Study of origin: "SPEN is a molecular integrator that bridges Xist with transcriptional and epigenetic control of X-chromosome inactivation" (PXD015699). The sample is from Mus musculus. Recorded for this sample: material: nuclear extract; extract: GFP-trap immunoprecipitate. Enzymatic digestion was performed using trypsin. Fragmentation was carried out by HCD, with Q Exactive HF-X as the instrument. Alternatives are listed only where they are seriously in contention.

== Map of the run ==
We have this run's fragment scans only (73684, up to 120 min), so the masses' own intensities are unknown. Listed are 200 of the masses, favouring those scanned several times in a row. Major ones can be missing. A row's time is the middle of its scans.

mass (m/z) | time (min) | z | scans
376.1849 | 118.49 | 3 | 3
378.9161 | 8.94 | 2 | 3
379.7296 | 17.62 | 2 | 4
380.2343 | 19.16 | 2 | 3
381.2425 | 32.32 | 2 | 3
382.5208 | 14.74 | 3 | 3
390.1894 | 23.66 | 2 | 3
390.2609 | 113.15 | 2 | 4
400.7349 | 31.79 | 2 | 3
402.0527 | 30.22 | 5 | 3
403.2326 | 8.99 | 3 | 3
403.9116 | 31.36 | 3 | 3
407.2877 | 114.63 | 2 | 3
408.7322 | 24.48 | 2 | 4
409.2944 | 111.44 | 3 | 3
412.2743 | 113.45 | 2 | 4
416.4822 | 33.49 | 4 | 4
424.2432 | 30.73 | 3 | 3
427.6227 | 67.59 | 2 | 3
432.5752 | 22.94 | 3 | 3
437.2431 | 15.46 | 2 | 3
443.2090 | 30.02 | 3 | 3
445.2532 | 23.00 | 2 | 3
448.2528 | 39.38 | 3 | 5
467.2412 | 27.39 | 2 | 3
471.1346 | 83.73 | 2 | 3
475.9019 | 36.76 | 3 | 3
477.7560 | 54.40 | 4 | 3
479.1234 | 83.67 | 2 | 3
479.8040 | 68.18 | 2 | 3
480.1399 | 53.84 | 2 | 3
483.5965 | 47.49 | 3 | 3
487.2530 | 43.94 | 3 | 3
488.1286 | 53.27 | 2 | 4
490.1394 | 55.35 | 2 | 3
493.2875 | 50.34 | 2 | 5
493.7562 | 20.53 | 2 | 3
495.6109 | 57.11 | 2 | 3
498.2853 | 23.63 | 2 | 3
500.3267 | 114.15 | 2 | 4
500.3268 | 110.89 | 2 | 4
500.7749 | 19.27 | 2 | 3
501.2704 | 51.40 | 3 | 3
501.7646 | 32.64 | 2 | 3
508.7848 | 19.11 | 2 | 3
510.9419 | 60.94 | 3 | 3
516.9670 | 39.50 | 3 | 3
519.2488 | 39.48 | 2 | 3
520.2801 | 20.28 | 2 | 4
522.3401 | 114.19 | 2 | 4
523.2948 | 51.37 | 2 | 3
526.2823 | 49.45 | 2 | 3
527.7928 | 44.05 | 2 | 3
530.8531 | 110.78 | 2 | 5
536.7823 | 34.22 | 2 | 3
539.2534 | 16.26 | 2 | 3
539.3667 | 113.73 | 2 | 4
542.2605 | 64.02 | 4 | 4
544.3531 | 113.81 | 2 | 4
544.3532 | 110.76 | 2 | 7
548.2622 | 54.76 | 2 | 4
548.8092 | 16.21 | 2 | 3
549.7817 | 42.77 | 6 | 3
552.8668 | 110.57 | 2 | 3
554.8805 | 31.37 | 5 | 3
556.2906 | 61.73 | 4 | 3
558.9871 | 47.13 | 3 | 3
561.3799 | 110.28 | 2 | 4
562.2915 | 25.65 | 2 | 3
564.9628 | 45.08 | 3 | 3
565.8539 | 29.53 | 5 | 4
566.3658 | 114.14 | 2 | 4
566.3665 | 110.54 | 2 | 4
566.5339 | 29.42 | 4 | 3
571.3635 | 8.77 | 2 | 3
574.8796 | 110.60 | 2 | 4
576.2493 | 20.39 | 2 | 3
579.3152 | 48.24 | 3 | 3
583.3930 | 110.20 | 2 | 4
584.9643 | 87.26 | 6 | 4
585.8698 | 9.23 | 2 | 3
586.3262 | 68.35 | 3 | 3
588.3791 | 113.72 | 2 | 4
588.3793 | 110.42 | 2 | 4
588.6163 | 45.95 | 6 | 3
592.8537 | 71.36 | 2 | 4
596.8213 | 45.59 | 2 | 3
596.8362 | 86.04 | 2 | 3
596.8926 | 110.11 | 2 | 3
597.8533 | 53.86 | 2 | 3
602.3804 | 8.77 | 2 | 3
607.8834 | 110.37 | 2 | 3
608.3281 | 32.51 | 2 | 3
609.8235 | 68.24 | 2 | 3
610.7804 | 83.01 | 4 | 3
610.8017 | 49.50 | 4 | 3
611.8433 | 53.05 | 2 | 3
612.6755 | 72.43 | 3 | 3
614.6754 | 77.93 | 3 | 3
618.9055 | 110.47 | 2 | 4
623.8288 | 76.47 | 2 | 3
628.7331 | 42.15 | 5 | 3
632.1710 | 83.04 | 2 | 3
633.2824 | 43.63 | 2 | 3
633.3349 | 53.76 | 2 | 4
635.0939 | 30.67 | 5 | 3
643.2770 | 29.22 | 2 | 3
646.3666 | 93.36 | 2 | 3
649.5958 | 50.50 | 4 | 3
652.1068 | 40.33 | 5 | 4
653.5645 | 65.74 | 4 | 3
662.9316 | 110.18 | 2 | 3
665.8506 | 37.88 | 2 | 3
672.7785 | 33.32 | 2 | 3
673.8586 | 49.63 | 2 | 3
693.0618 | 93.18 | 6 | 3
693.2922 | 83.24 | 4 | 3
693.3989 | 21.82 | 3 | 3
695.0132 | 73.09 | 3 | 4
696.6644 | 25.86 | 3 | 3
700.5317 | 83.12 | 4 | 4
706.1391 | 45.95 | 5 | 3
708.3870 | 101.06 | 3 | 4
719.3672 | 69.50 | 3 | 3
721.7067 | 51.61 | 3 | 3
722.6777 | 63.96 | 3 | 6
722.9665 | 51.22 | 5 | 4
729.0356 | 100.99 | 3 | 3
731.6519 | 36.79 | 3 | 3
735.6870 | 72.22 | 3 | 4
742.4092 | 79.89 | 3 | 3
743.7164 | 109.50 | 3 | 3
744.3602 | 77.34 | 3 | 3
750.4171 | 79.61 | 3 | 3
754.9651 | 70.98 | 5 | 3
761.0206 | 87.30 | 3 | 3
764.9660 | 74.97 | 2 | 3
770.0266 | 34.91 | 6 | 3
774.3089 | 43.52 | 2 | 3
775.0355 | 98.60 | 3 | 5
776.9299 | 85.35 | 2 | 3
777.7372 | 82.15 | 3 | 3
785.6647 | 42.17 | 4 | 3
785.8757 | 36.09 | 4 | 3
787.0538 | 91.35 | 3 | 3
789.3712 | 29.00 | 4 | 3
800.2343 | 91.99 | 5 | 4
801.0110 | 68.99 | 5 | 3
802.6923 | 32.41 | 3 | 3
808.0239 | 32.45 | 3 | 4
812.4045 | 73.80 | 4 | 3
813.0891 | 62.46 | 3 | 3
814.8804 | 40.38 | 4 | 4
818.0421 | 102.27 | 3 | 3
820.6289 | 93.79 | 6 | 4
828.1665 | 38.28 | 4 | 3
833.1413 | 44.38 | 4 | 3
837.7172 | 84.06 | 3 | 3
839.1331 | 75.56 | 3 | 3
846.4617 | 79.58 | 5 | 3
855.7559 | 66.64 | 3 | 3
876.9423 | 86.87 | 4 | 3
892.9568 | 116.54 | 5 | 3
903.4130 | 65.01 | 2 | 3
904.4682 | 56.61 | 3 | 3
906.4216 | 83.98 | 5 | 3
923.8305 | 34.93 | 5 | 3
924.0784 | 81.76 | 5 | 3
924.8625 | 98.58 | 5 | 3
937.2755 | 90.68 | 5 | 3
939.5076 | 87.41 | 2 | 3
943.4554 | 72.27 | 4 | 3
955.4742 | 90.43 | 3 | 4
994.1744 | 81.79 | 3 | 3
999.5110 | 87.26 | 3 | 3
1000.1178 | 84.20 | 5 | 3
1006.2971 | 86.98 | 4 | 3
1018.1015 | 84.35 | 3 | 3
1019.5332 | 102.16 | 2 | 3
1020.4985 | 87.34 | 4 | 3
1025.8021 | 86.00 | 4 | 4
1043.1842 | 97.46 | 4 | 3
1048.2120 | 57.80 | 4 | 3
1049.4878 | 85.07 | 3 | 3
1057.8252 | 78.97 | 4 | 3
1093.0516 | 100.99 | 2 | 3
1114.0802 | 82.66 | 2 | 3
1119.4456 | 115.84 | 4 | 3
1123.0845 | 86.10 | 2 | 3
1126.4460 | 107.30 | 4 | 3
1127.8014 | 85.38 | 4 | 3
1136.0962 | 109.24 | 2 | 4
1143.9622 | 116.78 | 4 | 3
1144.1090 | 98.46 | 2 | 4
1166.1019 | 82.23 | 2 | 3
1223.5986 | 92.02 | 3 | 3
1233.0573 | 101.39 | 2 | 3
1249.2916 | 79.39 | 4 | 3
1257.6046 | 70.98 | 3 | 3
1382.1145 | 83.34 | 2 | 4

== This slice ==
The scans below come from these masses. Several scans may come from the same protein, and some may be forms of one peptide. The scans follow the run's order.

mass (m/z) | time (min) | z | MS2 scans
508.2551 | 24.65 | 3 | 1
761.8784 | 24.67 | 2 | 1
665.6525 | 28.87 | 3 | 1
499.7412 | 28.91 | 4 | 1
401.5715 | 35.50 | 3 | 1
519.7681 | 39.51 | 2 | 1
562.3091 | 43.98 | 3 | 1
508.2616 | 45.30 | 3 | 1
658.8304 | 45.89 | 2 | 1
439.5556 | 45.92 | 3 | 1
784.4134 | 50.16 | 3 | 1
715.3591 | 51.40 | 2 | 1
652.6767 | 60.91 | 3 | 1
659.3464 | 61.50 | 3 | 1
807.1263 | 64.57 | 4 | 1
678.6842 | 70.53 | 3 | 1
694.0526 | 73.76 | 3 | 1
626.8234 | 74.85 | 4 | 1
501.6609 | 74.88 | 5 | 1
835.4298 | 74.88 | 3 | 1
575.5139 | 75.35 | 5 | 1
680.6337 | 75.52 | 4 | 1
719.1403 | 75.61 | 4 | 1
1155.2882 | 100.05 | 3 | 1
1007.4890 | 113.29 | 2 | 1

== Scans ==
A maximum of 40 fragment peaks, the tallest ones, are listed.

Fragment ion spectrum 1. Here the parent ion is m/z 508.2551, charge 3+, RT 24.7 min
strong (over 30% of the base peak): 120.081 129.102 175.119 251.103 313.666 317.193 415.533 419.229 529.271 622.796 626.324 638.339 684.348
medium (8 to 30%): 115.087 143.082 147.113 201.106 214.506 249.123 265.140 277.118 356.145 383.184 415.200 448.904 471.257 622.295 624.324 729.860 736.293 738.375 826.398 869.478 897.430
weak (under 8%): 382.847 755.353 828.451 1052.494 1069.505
Assignments: 313.666 = y6²⁺; 529.271 = y5; 626.324 = y6; 175.119 = y1; 317.193 = y3; 115.087 = a2; 143.082 = b2; 826.398 = b8; 471.257 = b5; 265.140 = y5²⁺; 897.430 = b9; 356.145 = int(PEE); 1052.494 = y10
Ranked matches:
- AAEKAPEEAPPDAAR (confidence 0.99)
Source protein: Protein lin-28 homolog A (Lin28a, Q8K3Y3)

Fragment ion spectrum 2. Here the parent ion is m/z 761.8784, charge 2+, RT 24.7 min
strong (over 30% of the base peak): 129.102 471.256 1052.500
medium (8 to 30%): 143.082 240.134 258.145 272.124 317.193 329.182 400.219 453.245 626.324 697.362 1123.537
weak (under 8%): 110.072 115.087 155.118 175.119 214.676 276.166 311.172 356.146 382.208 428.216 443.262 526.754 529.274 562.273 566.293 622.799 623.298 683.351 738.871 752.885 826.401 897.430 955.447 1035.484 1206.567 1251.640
Same neutral mass as scan 1, at another charge and at about the same time. The peaks in common include that scan's b5, b8, b9, y1, y3, y5, y6 and y10.
Assignments: 1052.500 = y10; 471.256 = b5; 1123.537 = y11; 626.324 = y6; 453.245 = b5-H2O; 240.134 = int(EK-H2O); 400.219 = b4; 317.193 = y3; 143.082 = b2; 329.182 = int(AEK); 272.124 = b3; 258.145 = int(EK); 826.401 = b8; 443.262 = a5; 175.119 = y1; 526.754 = y10²⁺; 955.447 = y9; 897.430 = b9; 382.208 = b4-H2O; 115.087 = a2; 311.172 = int(AEK-H2O); 529.274 = y5; 1251.640 = y12; 562.273 = y11²⁺; 356.146 = int(PEE); 1035.484 = y10-NH3; 1206.567 = b12
Ranked matches:
- AAEKAPEEAPPDAAR (confidence 0.99)
Source protein: Protein lin-28 homolog A (Lin28a, Q8K3Y3)

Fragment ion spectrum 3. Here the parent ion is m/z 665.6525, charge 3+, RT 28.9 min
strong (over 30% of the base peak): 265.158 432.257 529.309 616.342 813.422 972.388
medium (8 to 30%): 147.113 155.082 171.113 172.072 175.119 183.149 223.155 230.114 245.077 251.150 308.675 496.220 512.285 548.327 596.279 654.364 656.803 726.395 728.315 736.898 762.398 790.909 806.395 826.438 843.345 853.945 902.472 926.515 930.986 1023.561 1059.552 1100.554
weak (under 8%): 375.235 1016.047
Assignments: 813.422 = y8; 972.388 = b9; 843.345 = b8; 512.285 = y10²⁺; 1023.561 = y10; 251.150 = b2; 726.395 = y7; 223.155 = a2; 926.515 = y9; 728.315 = b7; 147.113 = y1
Ranked matches:
- HLSSTSDDEPLSSVNHAAK (confidence 0.90)
Source protein: Cap-specific mRNA (nucleoside-2'-O-)-methyltransferase 1 (Cmtr1, Q9DBC3)

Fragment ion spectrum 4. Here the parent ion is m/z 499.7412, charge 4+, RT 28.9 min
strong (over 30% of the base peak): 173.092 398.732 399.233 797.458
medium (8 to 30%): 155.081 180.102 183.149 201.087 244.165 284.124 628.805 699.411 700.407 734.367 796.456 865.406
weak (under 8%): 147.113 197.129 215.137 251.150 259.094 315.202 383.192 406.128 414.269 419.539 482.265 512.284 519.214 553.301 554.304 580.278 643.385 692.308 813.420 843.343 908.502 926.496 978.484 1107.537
Assignments: 147.113 = y1; 251.150 = b2; 813.420 = y8; 512.284 = y10²⁺; 843.343 = b8; 926.496 = y9; 908.502 = y9-H2O
Ranked matches:
- HLSSTSDDEPLSSVNHAAK isolated at M+1 (confidence 0.90)
Source protein: Cap-specific mRNA (nucleoside-2'-O-)-methyltransferase 1 (Cmtr1, Q9DBC3)

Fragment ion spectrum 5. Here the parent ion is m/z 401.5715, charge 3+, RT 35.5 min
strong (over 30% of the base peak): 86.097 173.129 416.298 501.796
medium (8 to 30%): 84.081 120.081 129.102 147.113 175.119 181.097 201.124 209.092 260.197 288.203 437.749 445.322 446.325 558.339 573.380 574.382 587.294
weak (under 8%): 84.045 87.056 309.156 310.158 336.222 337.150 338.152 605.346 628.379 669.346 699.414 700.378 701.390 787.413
Assignments: 173.129 = a2; 501.796 = y8²⁺; 86.097 = Imm-L/I; 416.298 = y3; 147.113 = y1; 129.102 = y1-H2O; 120.081 = Imm-F; 84.081 = Imm-K-NH3; 558.339 = y9²⁺; 201.124 = b2; 699.414 = y6; 628.379 = y5; 787.413 = b7
Ranked matches:
- SLFRAPDLRK (confidence 0.99)
Source protein: Tripartite motif-containing protein 6 (Trim6, Q8BGE7)

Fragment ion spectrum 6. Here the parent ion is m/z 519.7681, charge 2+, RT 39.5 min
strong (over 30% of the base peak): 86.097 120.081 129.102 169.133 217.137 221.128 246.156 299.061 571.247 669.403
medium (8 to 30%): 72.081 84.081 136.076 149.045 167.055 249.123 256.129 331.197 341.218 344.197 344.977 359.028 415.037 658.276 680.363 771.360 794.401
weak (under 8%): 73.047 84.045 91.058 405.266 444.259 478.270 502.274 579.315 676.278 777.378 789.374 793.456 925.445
Assignments: 86.097 = Imm-L/I; 217.137 = a2; 120.081 = Imm-F; 129.102 = y1-H2O; 794.401 = y7; 84.081 = Imm-K-NH3; 331.197 = y3; 680.363 = y6; 925.445 = y8; 579.315 = y5; 777.378 = y7-NH3; 478.270 = y4
Ranked matches:
- LMNTTFSPK (confidence 0.99)
Source protein: Rho GTPase-activating protein 42 (Arhgap42, B2RQE8)

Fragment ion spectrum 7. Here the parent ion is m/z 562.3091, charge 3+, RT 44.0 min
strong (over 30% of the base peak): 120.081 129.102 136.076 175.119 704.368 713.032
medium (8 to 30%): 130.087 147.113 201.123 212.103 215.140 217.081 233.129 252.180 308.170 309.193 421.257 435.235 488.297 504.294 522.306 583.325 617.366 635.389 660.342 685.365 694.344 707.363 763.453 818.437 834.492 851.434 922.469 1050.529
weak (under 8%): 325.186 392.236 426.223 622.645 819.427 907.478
Assignments: 120.081 = Imm-F; 129.102 = y1-H2O; 704.368 = y6; 147.113 = y1; 215.140 = int(IT); 504.294 = b5-H2O; 522.306 = b5; 922.469 = y8; 851.434 = y7; 130.087 = y1-NH3; 635.389 = b6; 488.297 = y4; 217.081 = int(SE); 617.366 = b6-H2O; 421.257 = b4; 834.492 = b8; 308.170 = b3; 763.453 = b7; 309.193 = b6-H2O²⁺; 1050.529 = y9; 426.223 = y7²⁺
Ranked matches:
- HGIITLQAFSEANRK (confidence 0.99)
Source protein: Rho GTPase-activating protein 42 (Arhgap42, B2RQE8)

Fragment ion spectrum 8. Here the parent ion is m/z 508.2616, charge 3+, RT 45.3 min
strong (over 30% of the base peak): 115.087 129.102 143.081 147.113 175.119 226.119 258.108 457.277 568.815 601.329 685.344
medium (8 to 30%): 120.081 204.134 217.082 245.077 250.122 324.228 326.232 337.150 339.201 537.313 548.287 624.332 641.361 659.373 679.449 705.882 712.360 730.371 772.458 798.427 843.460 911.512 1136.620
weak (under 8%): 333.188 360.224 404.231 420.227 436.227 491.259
Assignments: 115.087 = a2; 129.102 = y1-H2O; 568.815 = y11²⁺; 226.119 = int(PQ); 143.081 = b2; 685.344 = y7; 147.113 = y1; 258.108 = b3; 548.287 = y6; 339.201 = int(PQL); 798.427 = y8; 911.512 = y9; 245.077 = int(DE); 217.082 = int(DE-CO); 250.122 = y2; 624.332 = y12-H2O²⁺; 1136.620 = y11; 491.259 = y5; 420.227 = y4
Ranked matches:
- AADEPQLLHGAGICK (confidence 0.99)
Source protein: Protein lin-28 homolog A (Lin28a, Q8K3Y3)
Probably mixed in: LNKPILLEGSPGVGK (3+), giving 204.134 = y2; 360.224 = y4; 457.277 = y5; 601.329 = y7; 679.449 = b6; 730.371 = y8; 843.460 = y9

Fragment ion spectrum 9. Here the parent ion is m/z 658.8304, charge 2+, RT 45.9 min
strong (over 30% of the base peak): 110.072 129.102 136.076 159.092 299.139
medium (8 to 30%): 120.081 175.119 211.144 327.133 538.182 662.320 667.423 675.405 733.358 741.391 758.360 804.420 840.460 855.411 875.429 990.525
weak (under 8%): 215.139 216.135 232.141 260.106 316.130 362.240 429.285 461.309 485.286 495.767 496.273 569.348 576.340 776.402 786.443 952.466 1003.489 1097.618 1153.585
Assignments: 136.076 = Imm-Y; 299.139 = a2; 129.102 = y1-H2O; 159.092 = Imm-W; 990.525 = y8; 327.133 = b2; 675.405 = y6; 362.240 = y3; 316.130 = int(WE); 216.135 = int(SK); 461.309 = y4; 576.340 = y5; 496.273 = y8²⁺ 13C; 786.443 = y7-H2O; 495.767 = y8²⁺; 1153.585 = y9
Ranked matches:
- YYWEVDVSKK (confidence 0.99)
Source protein: Tripartite motif-containing protein 6 (Trim6, Q8BGE7)

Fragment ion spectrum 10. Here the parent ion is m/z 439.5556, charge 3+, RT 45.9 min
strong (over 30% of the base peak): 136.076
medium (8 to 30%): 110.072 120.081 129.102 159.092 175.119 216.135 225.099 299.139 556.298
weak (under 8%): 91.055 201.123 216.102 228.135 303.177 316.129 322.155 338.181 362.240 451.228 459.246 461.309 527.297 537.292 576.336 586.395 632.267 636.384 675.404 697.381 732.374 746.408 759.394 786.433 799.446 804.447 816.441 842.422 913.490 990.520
The same neutral mass as scan 9, in a different charge state and at about the same time. The peaks in common include scan 9's y3, y4, y5, y6 and y8.
Assignments: 136.076 = Imm-Y; 129.102 = y1-H2O; 299.139 = a2; 159.092 = Imm-W; 216.135 = int(SK); 362.240 = y3; 804.447 = y7; 675.404 = y6; 576.336 = y5; 316.129 = int(WE); 461.309 = y4; 786.433 = y7-H2O; 990.520 = y8
Ranked matches:
- YYWEVDVSKK (confidence 0.99)
Source protein: Tripartite motif-containing protein 6 (Trim6, Q8BGE7)

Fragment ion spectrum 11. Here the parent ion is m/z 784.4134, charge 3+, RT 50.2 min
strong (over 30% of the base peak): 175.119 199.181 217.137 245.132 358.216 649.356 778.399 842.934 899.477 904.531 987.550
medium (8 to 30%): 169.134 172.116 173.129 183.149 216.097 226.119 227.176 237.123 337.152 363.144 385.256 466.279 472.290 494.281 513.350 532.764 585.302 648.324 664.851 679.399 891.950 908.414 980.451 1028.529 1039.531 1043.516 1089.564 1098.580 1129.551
Assignments: 175.119 = y1; 904.531 = y8; 908.414 = b8; 173.129 = a2; 1039.531 = b18²⁺; 532.764 = b9²⁺
Ranked matches:
- LSYTGRDDRHFVPTGVYIVR (confidence 0.90)
Source protein: Cap-specific mRNA (nucleoside-2'-O-)-methyltransferase 1 (Cmtr1, Q9DBC3)

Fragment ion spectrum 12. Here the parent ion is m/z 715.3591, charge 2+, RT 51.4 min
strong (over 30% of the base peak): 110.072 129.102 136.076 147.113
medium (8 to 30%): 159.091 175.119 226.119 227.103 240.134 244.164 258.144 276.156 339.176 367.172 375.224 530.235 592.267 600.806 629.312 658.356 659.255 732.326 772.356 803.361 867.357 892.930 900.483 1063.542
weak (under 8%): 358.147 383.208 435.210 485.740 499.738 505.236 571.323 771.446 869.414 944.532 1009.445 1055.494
Assignments: 129.102 = y1-H2O; 110.072 = Imm-H; 136.076 = Imm-Y; 147.113 = y1; 258.144 = y2-H2O; 159.091 = Imm-W; 658.356 = y5; 276.156 = y2; 772.356 = b7; 1063.542 = y8; 367.172 = b4; 339.176 = a4; 375.224 = y3; 600.806 = y9²⁺; 629.312 = y10²⁺; 530.235 = b5; 900.483 = y7; 771.446 = y6; 1055.494 = b9; 435.210 = b8²⁺; 383.208 = int(PWV); 869.414 = b8
Ranked matches:
- TAGHYELPWVEK (confidence 0.99)
Source protein: Replication factor C subunit 2 (Rfc2, Q9WUK4)

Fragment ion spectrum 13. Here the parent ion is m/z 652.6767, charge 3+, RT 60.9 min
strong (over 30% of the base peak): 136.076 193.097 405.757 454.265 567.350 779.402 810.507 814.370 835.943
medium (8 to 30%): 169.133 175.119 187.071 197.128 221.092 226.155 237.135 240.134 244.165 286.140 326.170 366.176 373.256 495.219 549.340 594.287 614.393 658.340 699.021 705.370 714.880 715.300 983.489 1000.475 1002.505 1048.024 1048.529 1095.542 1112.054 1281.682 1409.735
Assignments: 835.943 = y15²⁺; 779.402 = y14²⁺; 187.071 = b2; 714.880 = y13²⁺; 286.140 = b3; 175.119 = y1; 658.340 = y12²⁺; 373.256 = y3
Ranked matches:
- DAVLELNASNDRGIDVVR (confidence 0.90)
Source protein: Replication factor C subunit 2 (Rfc2, Q9WUK4)
Probably mixed in: GYEEVHVPALKPKPFGSEEQLLPVEKLPK (5+), giving 221.092 = b2; 244.165 = y2; 715.300 = b6; 810.507 = y7; 814.370 = b7; 1095.542 = b10

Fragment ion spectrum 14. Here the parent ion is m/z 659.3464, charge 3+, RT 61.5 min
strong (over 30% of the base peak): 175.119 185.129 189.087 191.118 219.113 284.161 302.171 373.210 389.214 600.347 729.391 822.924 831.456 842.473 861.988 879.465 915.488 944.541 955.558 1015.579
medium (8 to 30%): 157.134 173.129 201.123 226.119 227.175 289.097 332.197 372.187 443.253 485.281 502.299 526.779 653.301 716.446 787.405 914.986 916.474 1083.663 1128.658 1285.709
Assignments: 600.347 = y5; 219.113 = b2; 191.118 = a2; 842.473 = y7; 729.391 = y6; 879.465 = y16²⁺; 822.924 = y15²⁺; 175.119 = y1; 185.129 = int(AL); 915.488 = y17²⁺ 13C; 955.558 = y8; 787.405 = y14²⁺; 157.134 = int(AL-CO); 914.986 = y17²⁺; 332.197 = b3; 227.175 = int(II); 289.097 = int(ACN); 1285.709 = y11; 485.281 = y4-H2O
Ranked matches:
- FALACNASDKIIEPIQSR (confidence 0.99)
Source protein: Replication factor C subunit 2 (Rfc2, Q9WUK4)
Probably mixed in: TSIAIDTIINQK (2+), giving 189.087 = b2; 302.171 = b3; 373.210 = b4; 389.214 = y3; 502.299 = y4; 831.456 = y7; 944.541 = y8; 1015.579 = y9; 1128.658 = y10

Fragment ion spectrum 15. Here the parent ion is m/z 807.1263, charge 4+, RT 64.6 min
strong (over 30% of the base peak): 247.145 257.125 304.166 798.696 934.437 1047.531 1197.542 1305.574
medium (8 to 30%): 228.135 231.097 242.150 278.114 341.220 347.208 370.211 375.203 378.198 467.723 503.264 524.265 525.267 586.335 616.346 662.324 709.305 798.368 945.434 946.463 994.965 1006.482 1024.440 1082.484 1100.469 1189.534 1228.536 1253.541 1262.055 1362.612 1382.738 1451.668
Assignments: 1197.542 = y22²⁺; 934.437 = y9; 1047.531 = y10; 798.696 = y22³⁺; 257.125 = int(GAQ); 304.166 = b3; 247.145 = b2; 1305.574 = y24²⁺; 525.267 = y5; 662.324 = y6; 378.198 = y4; 242.150 = int(QL); 945.434 = b17²⁺; 228.135 = int(VGA); 375.203 = b4; 370.211 = int(GAQL); 524.265 = y10²⁺; 347.208 = a4; 1262.055 = y23²⁺; 1253.541 = y23-NH3²⁺; 467.723 = y9²⁺; 1451.668 = y14; 503.264 = b5; 616.346 = b6
Ranked matches:
- FVGAQLSEPSSLEEHYDCSVLGSQHFSSGK (confidence 0.90)
Source protein: Tripartite motif-containing protein 6 (Trim6, Q8BGE7)

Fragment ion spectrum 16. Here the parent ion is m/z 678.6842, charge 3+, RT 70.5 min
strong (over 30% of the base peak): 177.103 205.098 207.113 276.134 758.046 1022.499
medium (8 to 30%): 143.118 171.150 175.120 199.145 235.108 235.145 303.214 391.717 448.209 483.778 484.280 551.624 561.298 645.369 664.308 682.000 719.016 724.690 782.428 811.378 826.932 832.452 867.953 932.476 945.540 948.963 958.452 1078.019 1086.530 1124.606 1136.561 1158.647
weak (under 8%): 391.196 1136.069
Assignments: 811.378 = y7; 664.308 = y6; 143.118 = a2; 175.120 = y1; 932.476 = y18²⁺; 867.953 = y17²⁺; 1124.606 = b12; 561.298 = y5; 391.196 = y3
Ranked matches:
- GLESIRVTGPGGVFCIGSER (confidence 0.90)
Source protein: Protein lin-28 homolog A (Lin28a, Q8K3Y3)

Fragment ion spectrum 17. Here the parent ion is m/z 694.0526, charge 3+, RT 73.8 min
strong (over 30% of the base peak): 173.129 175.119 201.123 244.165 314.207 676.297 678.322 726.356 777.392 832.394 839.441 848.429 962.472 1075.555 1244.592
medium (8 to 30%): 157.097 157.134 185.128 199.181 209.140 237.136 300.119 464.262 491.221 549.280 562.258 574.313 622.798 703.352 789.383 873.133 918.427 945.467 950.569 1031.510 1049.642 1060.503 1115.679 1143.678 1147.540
Assignments: 676.297 = y6; 175.119 = y1; 789.383 = y7; 491.221 = y4; 562.258 = y5; 918.427 = y8; 185.128 = b2; 157.134 = a2; 1049.642 = b11; 950.569 = b10; 1031.510 = y9
Ranked matches:
- ALLGPALKDAVLELNASNDR (confidence 0.90)
Source protein: Replication factor C subunit 2 (Rfc2, Q9WUK4)
Probably mixed in: HVINFDLPSDIEEYVHR (3+), giving 237.136 = b2; 464.262 = b4; 574.313 = y4; 703.352 = y5; 726.356 = b6; 832.394 = y6; 839.441 = b7; 1060.503 = y8; 1147.540 = y9; 1244.592 = y10

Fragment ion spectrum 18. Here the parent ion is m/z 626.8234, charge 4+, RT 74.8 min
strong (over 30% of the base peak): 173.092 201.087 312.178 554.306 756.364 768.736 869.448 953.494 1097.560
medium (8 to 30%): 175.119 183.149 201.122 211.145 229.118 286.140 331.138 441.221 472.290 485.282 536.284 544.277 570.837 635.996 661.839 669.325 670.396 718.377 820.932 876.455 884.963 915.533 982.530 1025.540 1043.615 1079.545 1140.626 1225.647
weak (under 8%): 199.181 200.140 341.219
Assignments: 173.092 = a2; 756.364 = y6; 201.087 = b2; 869.448 = y7; 312.178 = y2; 1097.560 = y9; 768.736 = y20³⁺; 953.494 = y16²⁺; 554.306 = y4; 175.119 = y1; 669.325 = y5; 982.530 = y8; 286.140 = int(GDL); 441.221 = y3; 635.996 = y16³⁺; 876.455 = y15-NH3²⁺; 201.122 = int(SL); 820.932 = y14²⁺; 1079.545 = y9-H2O; 884.963 = y15²⁺; 1225.647 = y10; 229.118 = int(DL)
Ranked matches:
- AEGDLIHQSQSLKDLISDLEHR (confidence 0.99)
Source protein: Tripartite motif-containing protein 6 (Trim6, Q8BGE7)

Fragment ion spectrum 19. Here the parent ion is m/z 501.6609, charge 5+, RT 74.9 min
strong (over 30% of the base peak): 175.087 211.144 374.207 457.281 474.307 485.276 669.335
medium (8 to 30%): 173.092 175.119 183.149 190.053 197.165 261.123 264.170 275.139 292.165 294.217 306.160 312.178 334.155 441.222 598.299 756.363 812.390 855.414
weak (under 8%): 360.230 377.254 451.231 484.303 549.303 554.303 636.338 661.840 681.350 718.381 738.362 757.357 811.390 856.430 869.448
The same neutral mass as scan 18, in a different charge state and at about the same time. Recurring here: that scan's y1, y2, y3, y4, y5, y6 and y7.
Assignments: 669.335 = y5; 457.281 = int(QSLK); 756.363 = y6; 173.092 = a2; 312.178 = y2; 441.222 = y3; 175.119 = y1; 554.303 = y4; 869.448 = y7
Ranked matches:
- AEGDLIHQSQSLKDLISDLEHR (confidence 0.90)
Source protein: Tripartite motif-containing protein 6 (Trim6, Q8BGE7)

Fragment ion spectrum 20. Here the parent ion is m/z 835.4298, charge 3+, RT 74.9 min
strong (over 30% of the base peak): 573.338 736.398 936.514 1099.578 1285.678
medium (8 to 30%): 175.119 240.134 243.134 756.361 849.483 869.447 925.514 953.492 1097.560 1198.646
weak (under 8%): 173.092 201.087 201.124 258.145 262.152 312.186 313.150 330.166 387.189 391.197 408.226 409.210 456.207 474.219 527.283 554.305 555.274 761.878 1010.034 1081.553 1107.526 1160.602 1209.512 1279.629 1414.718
Same neutral mass as scan 19, in a different charge state and at about the same time. Recurring here: scan 19's y1, y4, y6 and y7.
Assignments: 756.361 = y6; 953.492 = y16²⁺; 1097.560 = y9; 175.119 = y1; 869.447 = y7; 554.305 = y4; 761.878 = b14²⁺; 1010.034 = y17²⁺; 173.092 = a2; 201.087 = b2; 1279.629 = b12
Ranked matches:
- AEGDLIHQSQSLKDLISDLEHR (confidence 0.90)
Source protein: Tripartite motif-containing protein 6 (Trim6, Q8BGE7)

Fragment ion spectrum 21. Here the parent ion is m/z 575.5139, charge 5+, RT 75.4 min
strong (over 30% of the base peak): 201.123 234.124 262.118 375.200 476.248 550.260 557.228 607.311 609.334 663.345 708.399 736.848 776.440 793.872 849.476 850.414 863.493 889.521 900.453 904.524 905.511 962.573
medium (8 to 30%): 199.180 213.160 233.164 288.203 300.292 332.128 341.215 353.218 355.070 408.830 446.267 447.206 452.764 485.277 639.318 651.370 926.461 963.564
Assignments: 793.872 = y13²⁺; 201.123 = b2; 850.414 = y14²⁺; 962.573 = b9; 736.848 = y12²⁺; 607.311 = y9²⁺; 863.493 = b8
Ranked matches:
- ISAIHILDVLVLNGSDVREQHFNQR (confidence 0.90)
Source protein: Cap-specific mRNA (nucleoside-2'-O-)-methyltransferase 1 (Cmtr1, Q9DBC3)

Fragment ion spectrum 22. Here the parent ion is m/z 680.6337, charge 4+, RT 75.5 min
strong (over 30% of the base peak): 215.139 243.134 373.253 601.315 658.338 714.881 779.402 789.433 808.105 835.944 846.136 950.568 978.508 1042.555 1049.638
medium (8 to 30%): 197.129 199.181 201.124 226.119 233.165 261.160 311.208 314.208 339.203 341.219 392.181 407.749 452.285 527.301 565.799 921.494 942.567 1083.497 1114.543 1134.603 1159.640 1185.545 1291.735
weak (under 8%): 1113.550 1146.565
Against scan 13, this peptide measures about 763.50 Da heavier. Shared peaks include scan 13's y3, y12²⁺, y13²⁺, y14²⁺ and y15²⁺. Moved by the same mass: that scan's b2 to 950.568 (b10 here), b3 to 1049.638 (b11 here).
Assignments: 779.402 = y14²⁺; 658.338 = y12²⁺; 714.881 = y13²⁺; 835.944 = y15²⁺; 978.508 = y18²⁺; 808.105 = y23³⁺; 215.139 = int(LE-CO); 373.253 = y3; 950.568 = b10; 243.134 = int(LE); 1049.638 = b11; 1042.555 = y19²⁺; 601.315 = y11²⁺; 565.799 = y10²⁺; 407.749 = y7²⁺; 226.119 = int(GPA); 339.203 = int(LGPA); 452.285 = b5
Ranked matches:
- ALLGPALKDAVLELNASNDRGIDVVR (confidence 0.99)
Source protein: Replication factor C subunit 2 (Rfc2, Q9WUK4)

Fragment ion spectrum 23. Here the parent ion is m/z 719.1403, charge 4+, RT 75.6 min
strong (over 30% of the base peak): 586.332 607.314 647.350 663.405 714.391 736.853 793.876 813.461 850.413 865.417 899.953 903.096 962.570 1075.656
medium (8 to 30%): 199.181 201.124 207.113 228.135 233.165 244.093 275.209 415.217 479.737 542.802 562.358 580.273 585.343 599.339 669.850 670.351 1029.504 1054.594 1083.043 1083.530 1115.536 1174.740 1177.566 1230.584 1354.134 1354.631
Same neutral mass as scan 21, at another charge and at about the same time. The peaks in common include scan 21's b2, b9, y9²⁺, y12²⁺, y13²⁺ and y14²⁺.
Assignments: 793.876 = y13²⁺; 850.413 = y14²⁺; 962.570 = b9; 736.853 = y12²⁺; 1075.656 = b10; 607.314 = y9²⁺; 899.953 = y15²⁺; 228.135 = int(LN); 201.124 = b2
Ranked matches:
- ISAIHILDVLVLNGSDVREQHFNQR (confidence 0.90)
Source protein: Cap-specific mRNA (nucleoside-2'-O-)-methyltransferase 1 (Cmtr1, Q9DBC3)

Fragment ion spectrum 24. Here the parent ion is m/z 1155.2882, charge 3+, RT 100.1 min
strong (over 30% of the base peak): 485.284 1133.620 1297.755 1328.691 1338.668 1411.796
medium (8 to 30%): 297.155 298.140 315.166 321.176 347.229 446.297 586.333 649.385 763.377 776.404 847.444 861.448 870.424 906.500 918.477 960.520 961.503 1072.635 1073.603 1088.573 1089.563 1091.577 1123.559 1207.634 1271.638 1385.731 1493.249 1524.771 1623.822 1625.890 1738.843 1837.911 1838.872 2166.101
Assignments: 1297.755 = y12; 1338.668 = b11; 1411.796 = y13; 1088.573 = b9; 861.448 = b7; 347.229 = y3; 2166.101 = b18; 1524.771 = b12; 1738.843 = b14; 1623.822 = b13; 315.166 = int(VQS); 649.385 = y12²⁺; 1072.635 = y10; 1123.559 = b19-NH3²⁺; 297.155 = int(VQS-H2O); 960.520 = b8; 1837.911 = b15; 446.297 = y4
Ranked matches:
- VFRELTDVQSYWVDVTLNPQTANLNLVLSK isolated at M+1 (confidence 0.90)
Source protein: Tripartite motif-containing protein 6 (Trim6, Q8BGE7)

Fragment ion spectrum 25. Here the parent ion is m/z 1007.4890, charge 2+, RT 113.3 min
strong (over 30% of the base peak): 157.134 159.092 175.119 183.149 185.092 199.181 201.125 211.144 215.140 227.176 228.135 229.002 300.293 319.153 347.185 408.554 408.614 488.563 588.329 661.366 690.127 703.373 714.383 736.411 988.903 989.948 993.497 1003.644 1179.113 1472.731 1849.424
Assignments: none made
Ranked matches: no reliable match

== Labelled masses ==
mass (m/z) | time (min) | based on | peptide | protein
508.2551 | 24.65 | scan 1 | AAEKAPEEAPPDAAR | Lin28a
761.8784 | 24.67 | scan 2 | AAEKAPEEAPPDAAR | Lin28a
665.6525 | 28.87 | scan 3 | HLSSTSDDEPLSSVNHAAK | Cmtr1
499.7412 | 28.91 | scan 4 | HLSSTSDDEPLSSVNHAAK isolated at M+1 | Cmtr1
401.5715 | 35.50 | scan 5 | SLFRAPDLRK | Trim6
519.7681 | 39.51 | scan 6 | LMNTTFSPK | Arhgap42
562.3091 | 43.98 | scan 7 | HGIITLQAFSEANRK | Arhgap42
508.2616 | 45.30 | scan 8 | AADEPQLLHGAGICK | Lin28a
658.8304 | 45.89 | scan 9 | YYWEVDVSKK | Trim6
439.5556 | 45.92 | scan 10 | YYWEVDVSKK | Trim6
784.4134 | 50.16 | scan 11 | LSYTGRDDRHFVPTGVYIVR | Cmtr1
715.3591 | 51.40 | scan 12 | TAGHYELPWVEK | Rfc2
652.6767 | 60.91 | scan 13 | DAVLELNASNDRGIDVVR | Rfc2
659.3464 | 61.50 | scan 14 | FALACNASDKIIEPIQSR | Rfc2
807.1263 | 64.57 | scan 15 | FVGAQLSEPSSLEEHYDCSVLGSQHFSSGK | Trim6
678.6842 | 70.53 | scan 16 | GLESIRVTGPGGVFCIGSER | Lin28a
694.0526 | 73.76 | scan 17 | ALLGPALKDAVLELNASNDR | Rfc2
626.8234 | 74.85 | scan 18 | AEGDLIHQSQSLKDLISDLEHR | Trim6
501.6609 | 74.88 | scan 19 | AEGDLIHQSQSLKDLISDLEHR | Trim6
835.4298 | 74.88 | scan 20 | AEGDLIHQSQSLKDLISDLEHR | Trim6
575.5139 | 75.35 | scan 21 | ISAIHILDVLVLNGSDVREQHFNQR | Cmtr1
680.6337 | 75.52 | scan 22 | ALLGPALKDAVLELNASNDRGIDVVR | Rfc2
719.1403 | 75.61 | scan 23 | ISAIHILDVLVLNGSDVREQHFNQR | Cmtr1
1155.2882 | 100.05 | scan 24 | VFRELTDVQSYWVDVTLNPQTANLNLVLSK isolated at M+1 | Trim6
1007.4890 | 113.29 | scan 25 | no label | -

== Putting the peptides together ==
- Scans 1, 2, 8 and 16: 3 peptides of Protein lin-28 homolog A (Lin28a, Q8K3Y3). These scans cover residues 16-45 and 103-122 of its 209 residues.
- Scans 3, 4, 11, 21 and 23: 3 peptides of Cap-specific mRNA (nucleoside-2'-O-)-methyltransferase 1 (Cmtr1, Q9DBC3). These scans cover residues 25-43, 654-678 and 732-751 of its 837 residues.
- Scans 5, 9, 10, 15, 18, 19, 20 and 24: 5 peptides of Tripartite motif-containing protein 6 (Trim6, Q8BGE7). These scans cover residues 219-240, 276-285, 289-318 and 325-364 of its 488 residues.
- Scans 6 and 7: 2 peptides of Rho GTPase-activating protein 42 (Arhgap42, B2RQE8). These scans cover residues 315-329 and 394-402 of its 841 residues.
- Scans 12, 13, 14, 17 and 22: 5 peptides of Replication factor C subunit 2 (Rfc2, Q9WUK4). These scans cover residues 25-36, 87-112 and 162-179 of its 349 residues.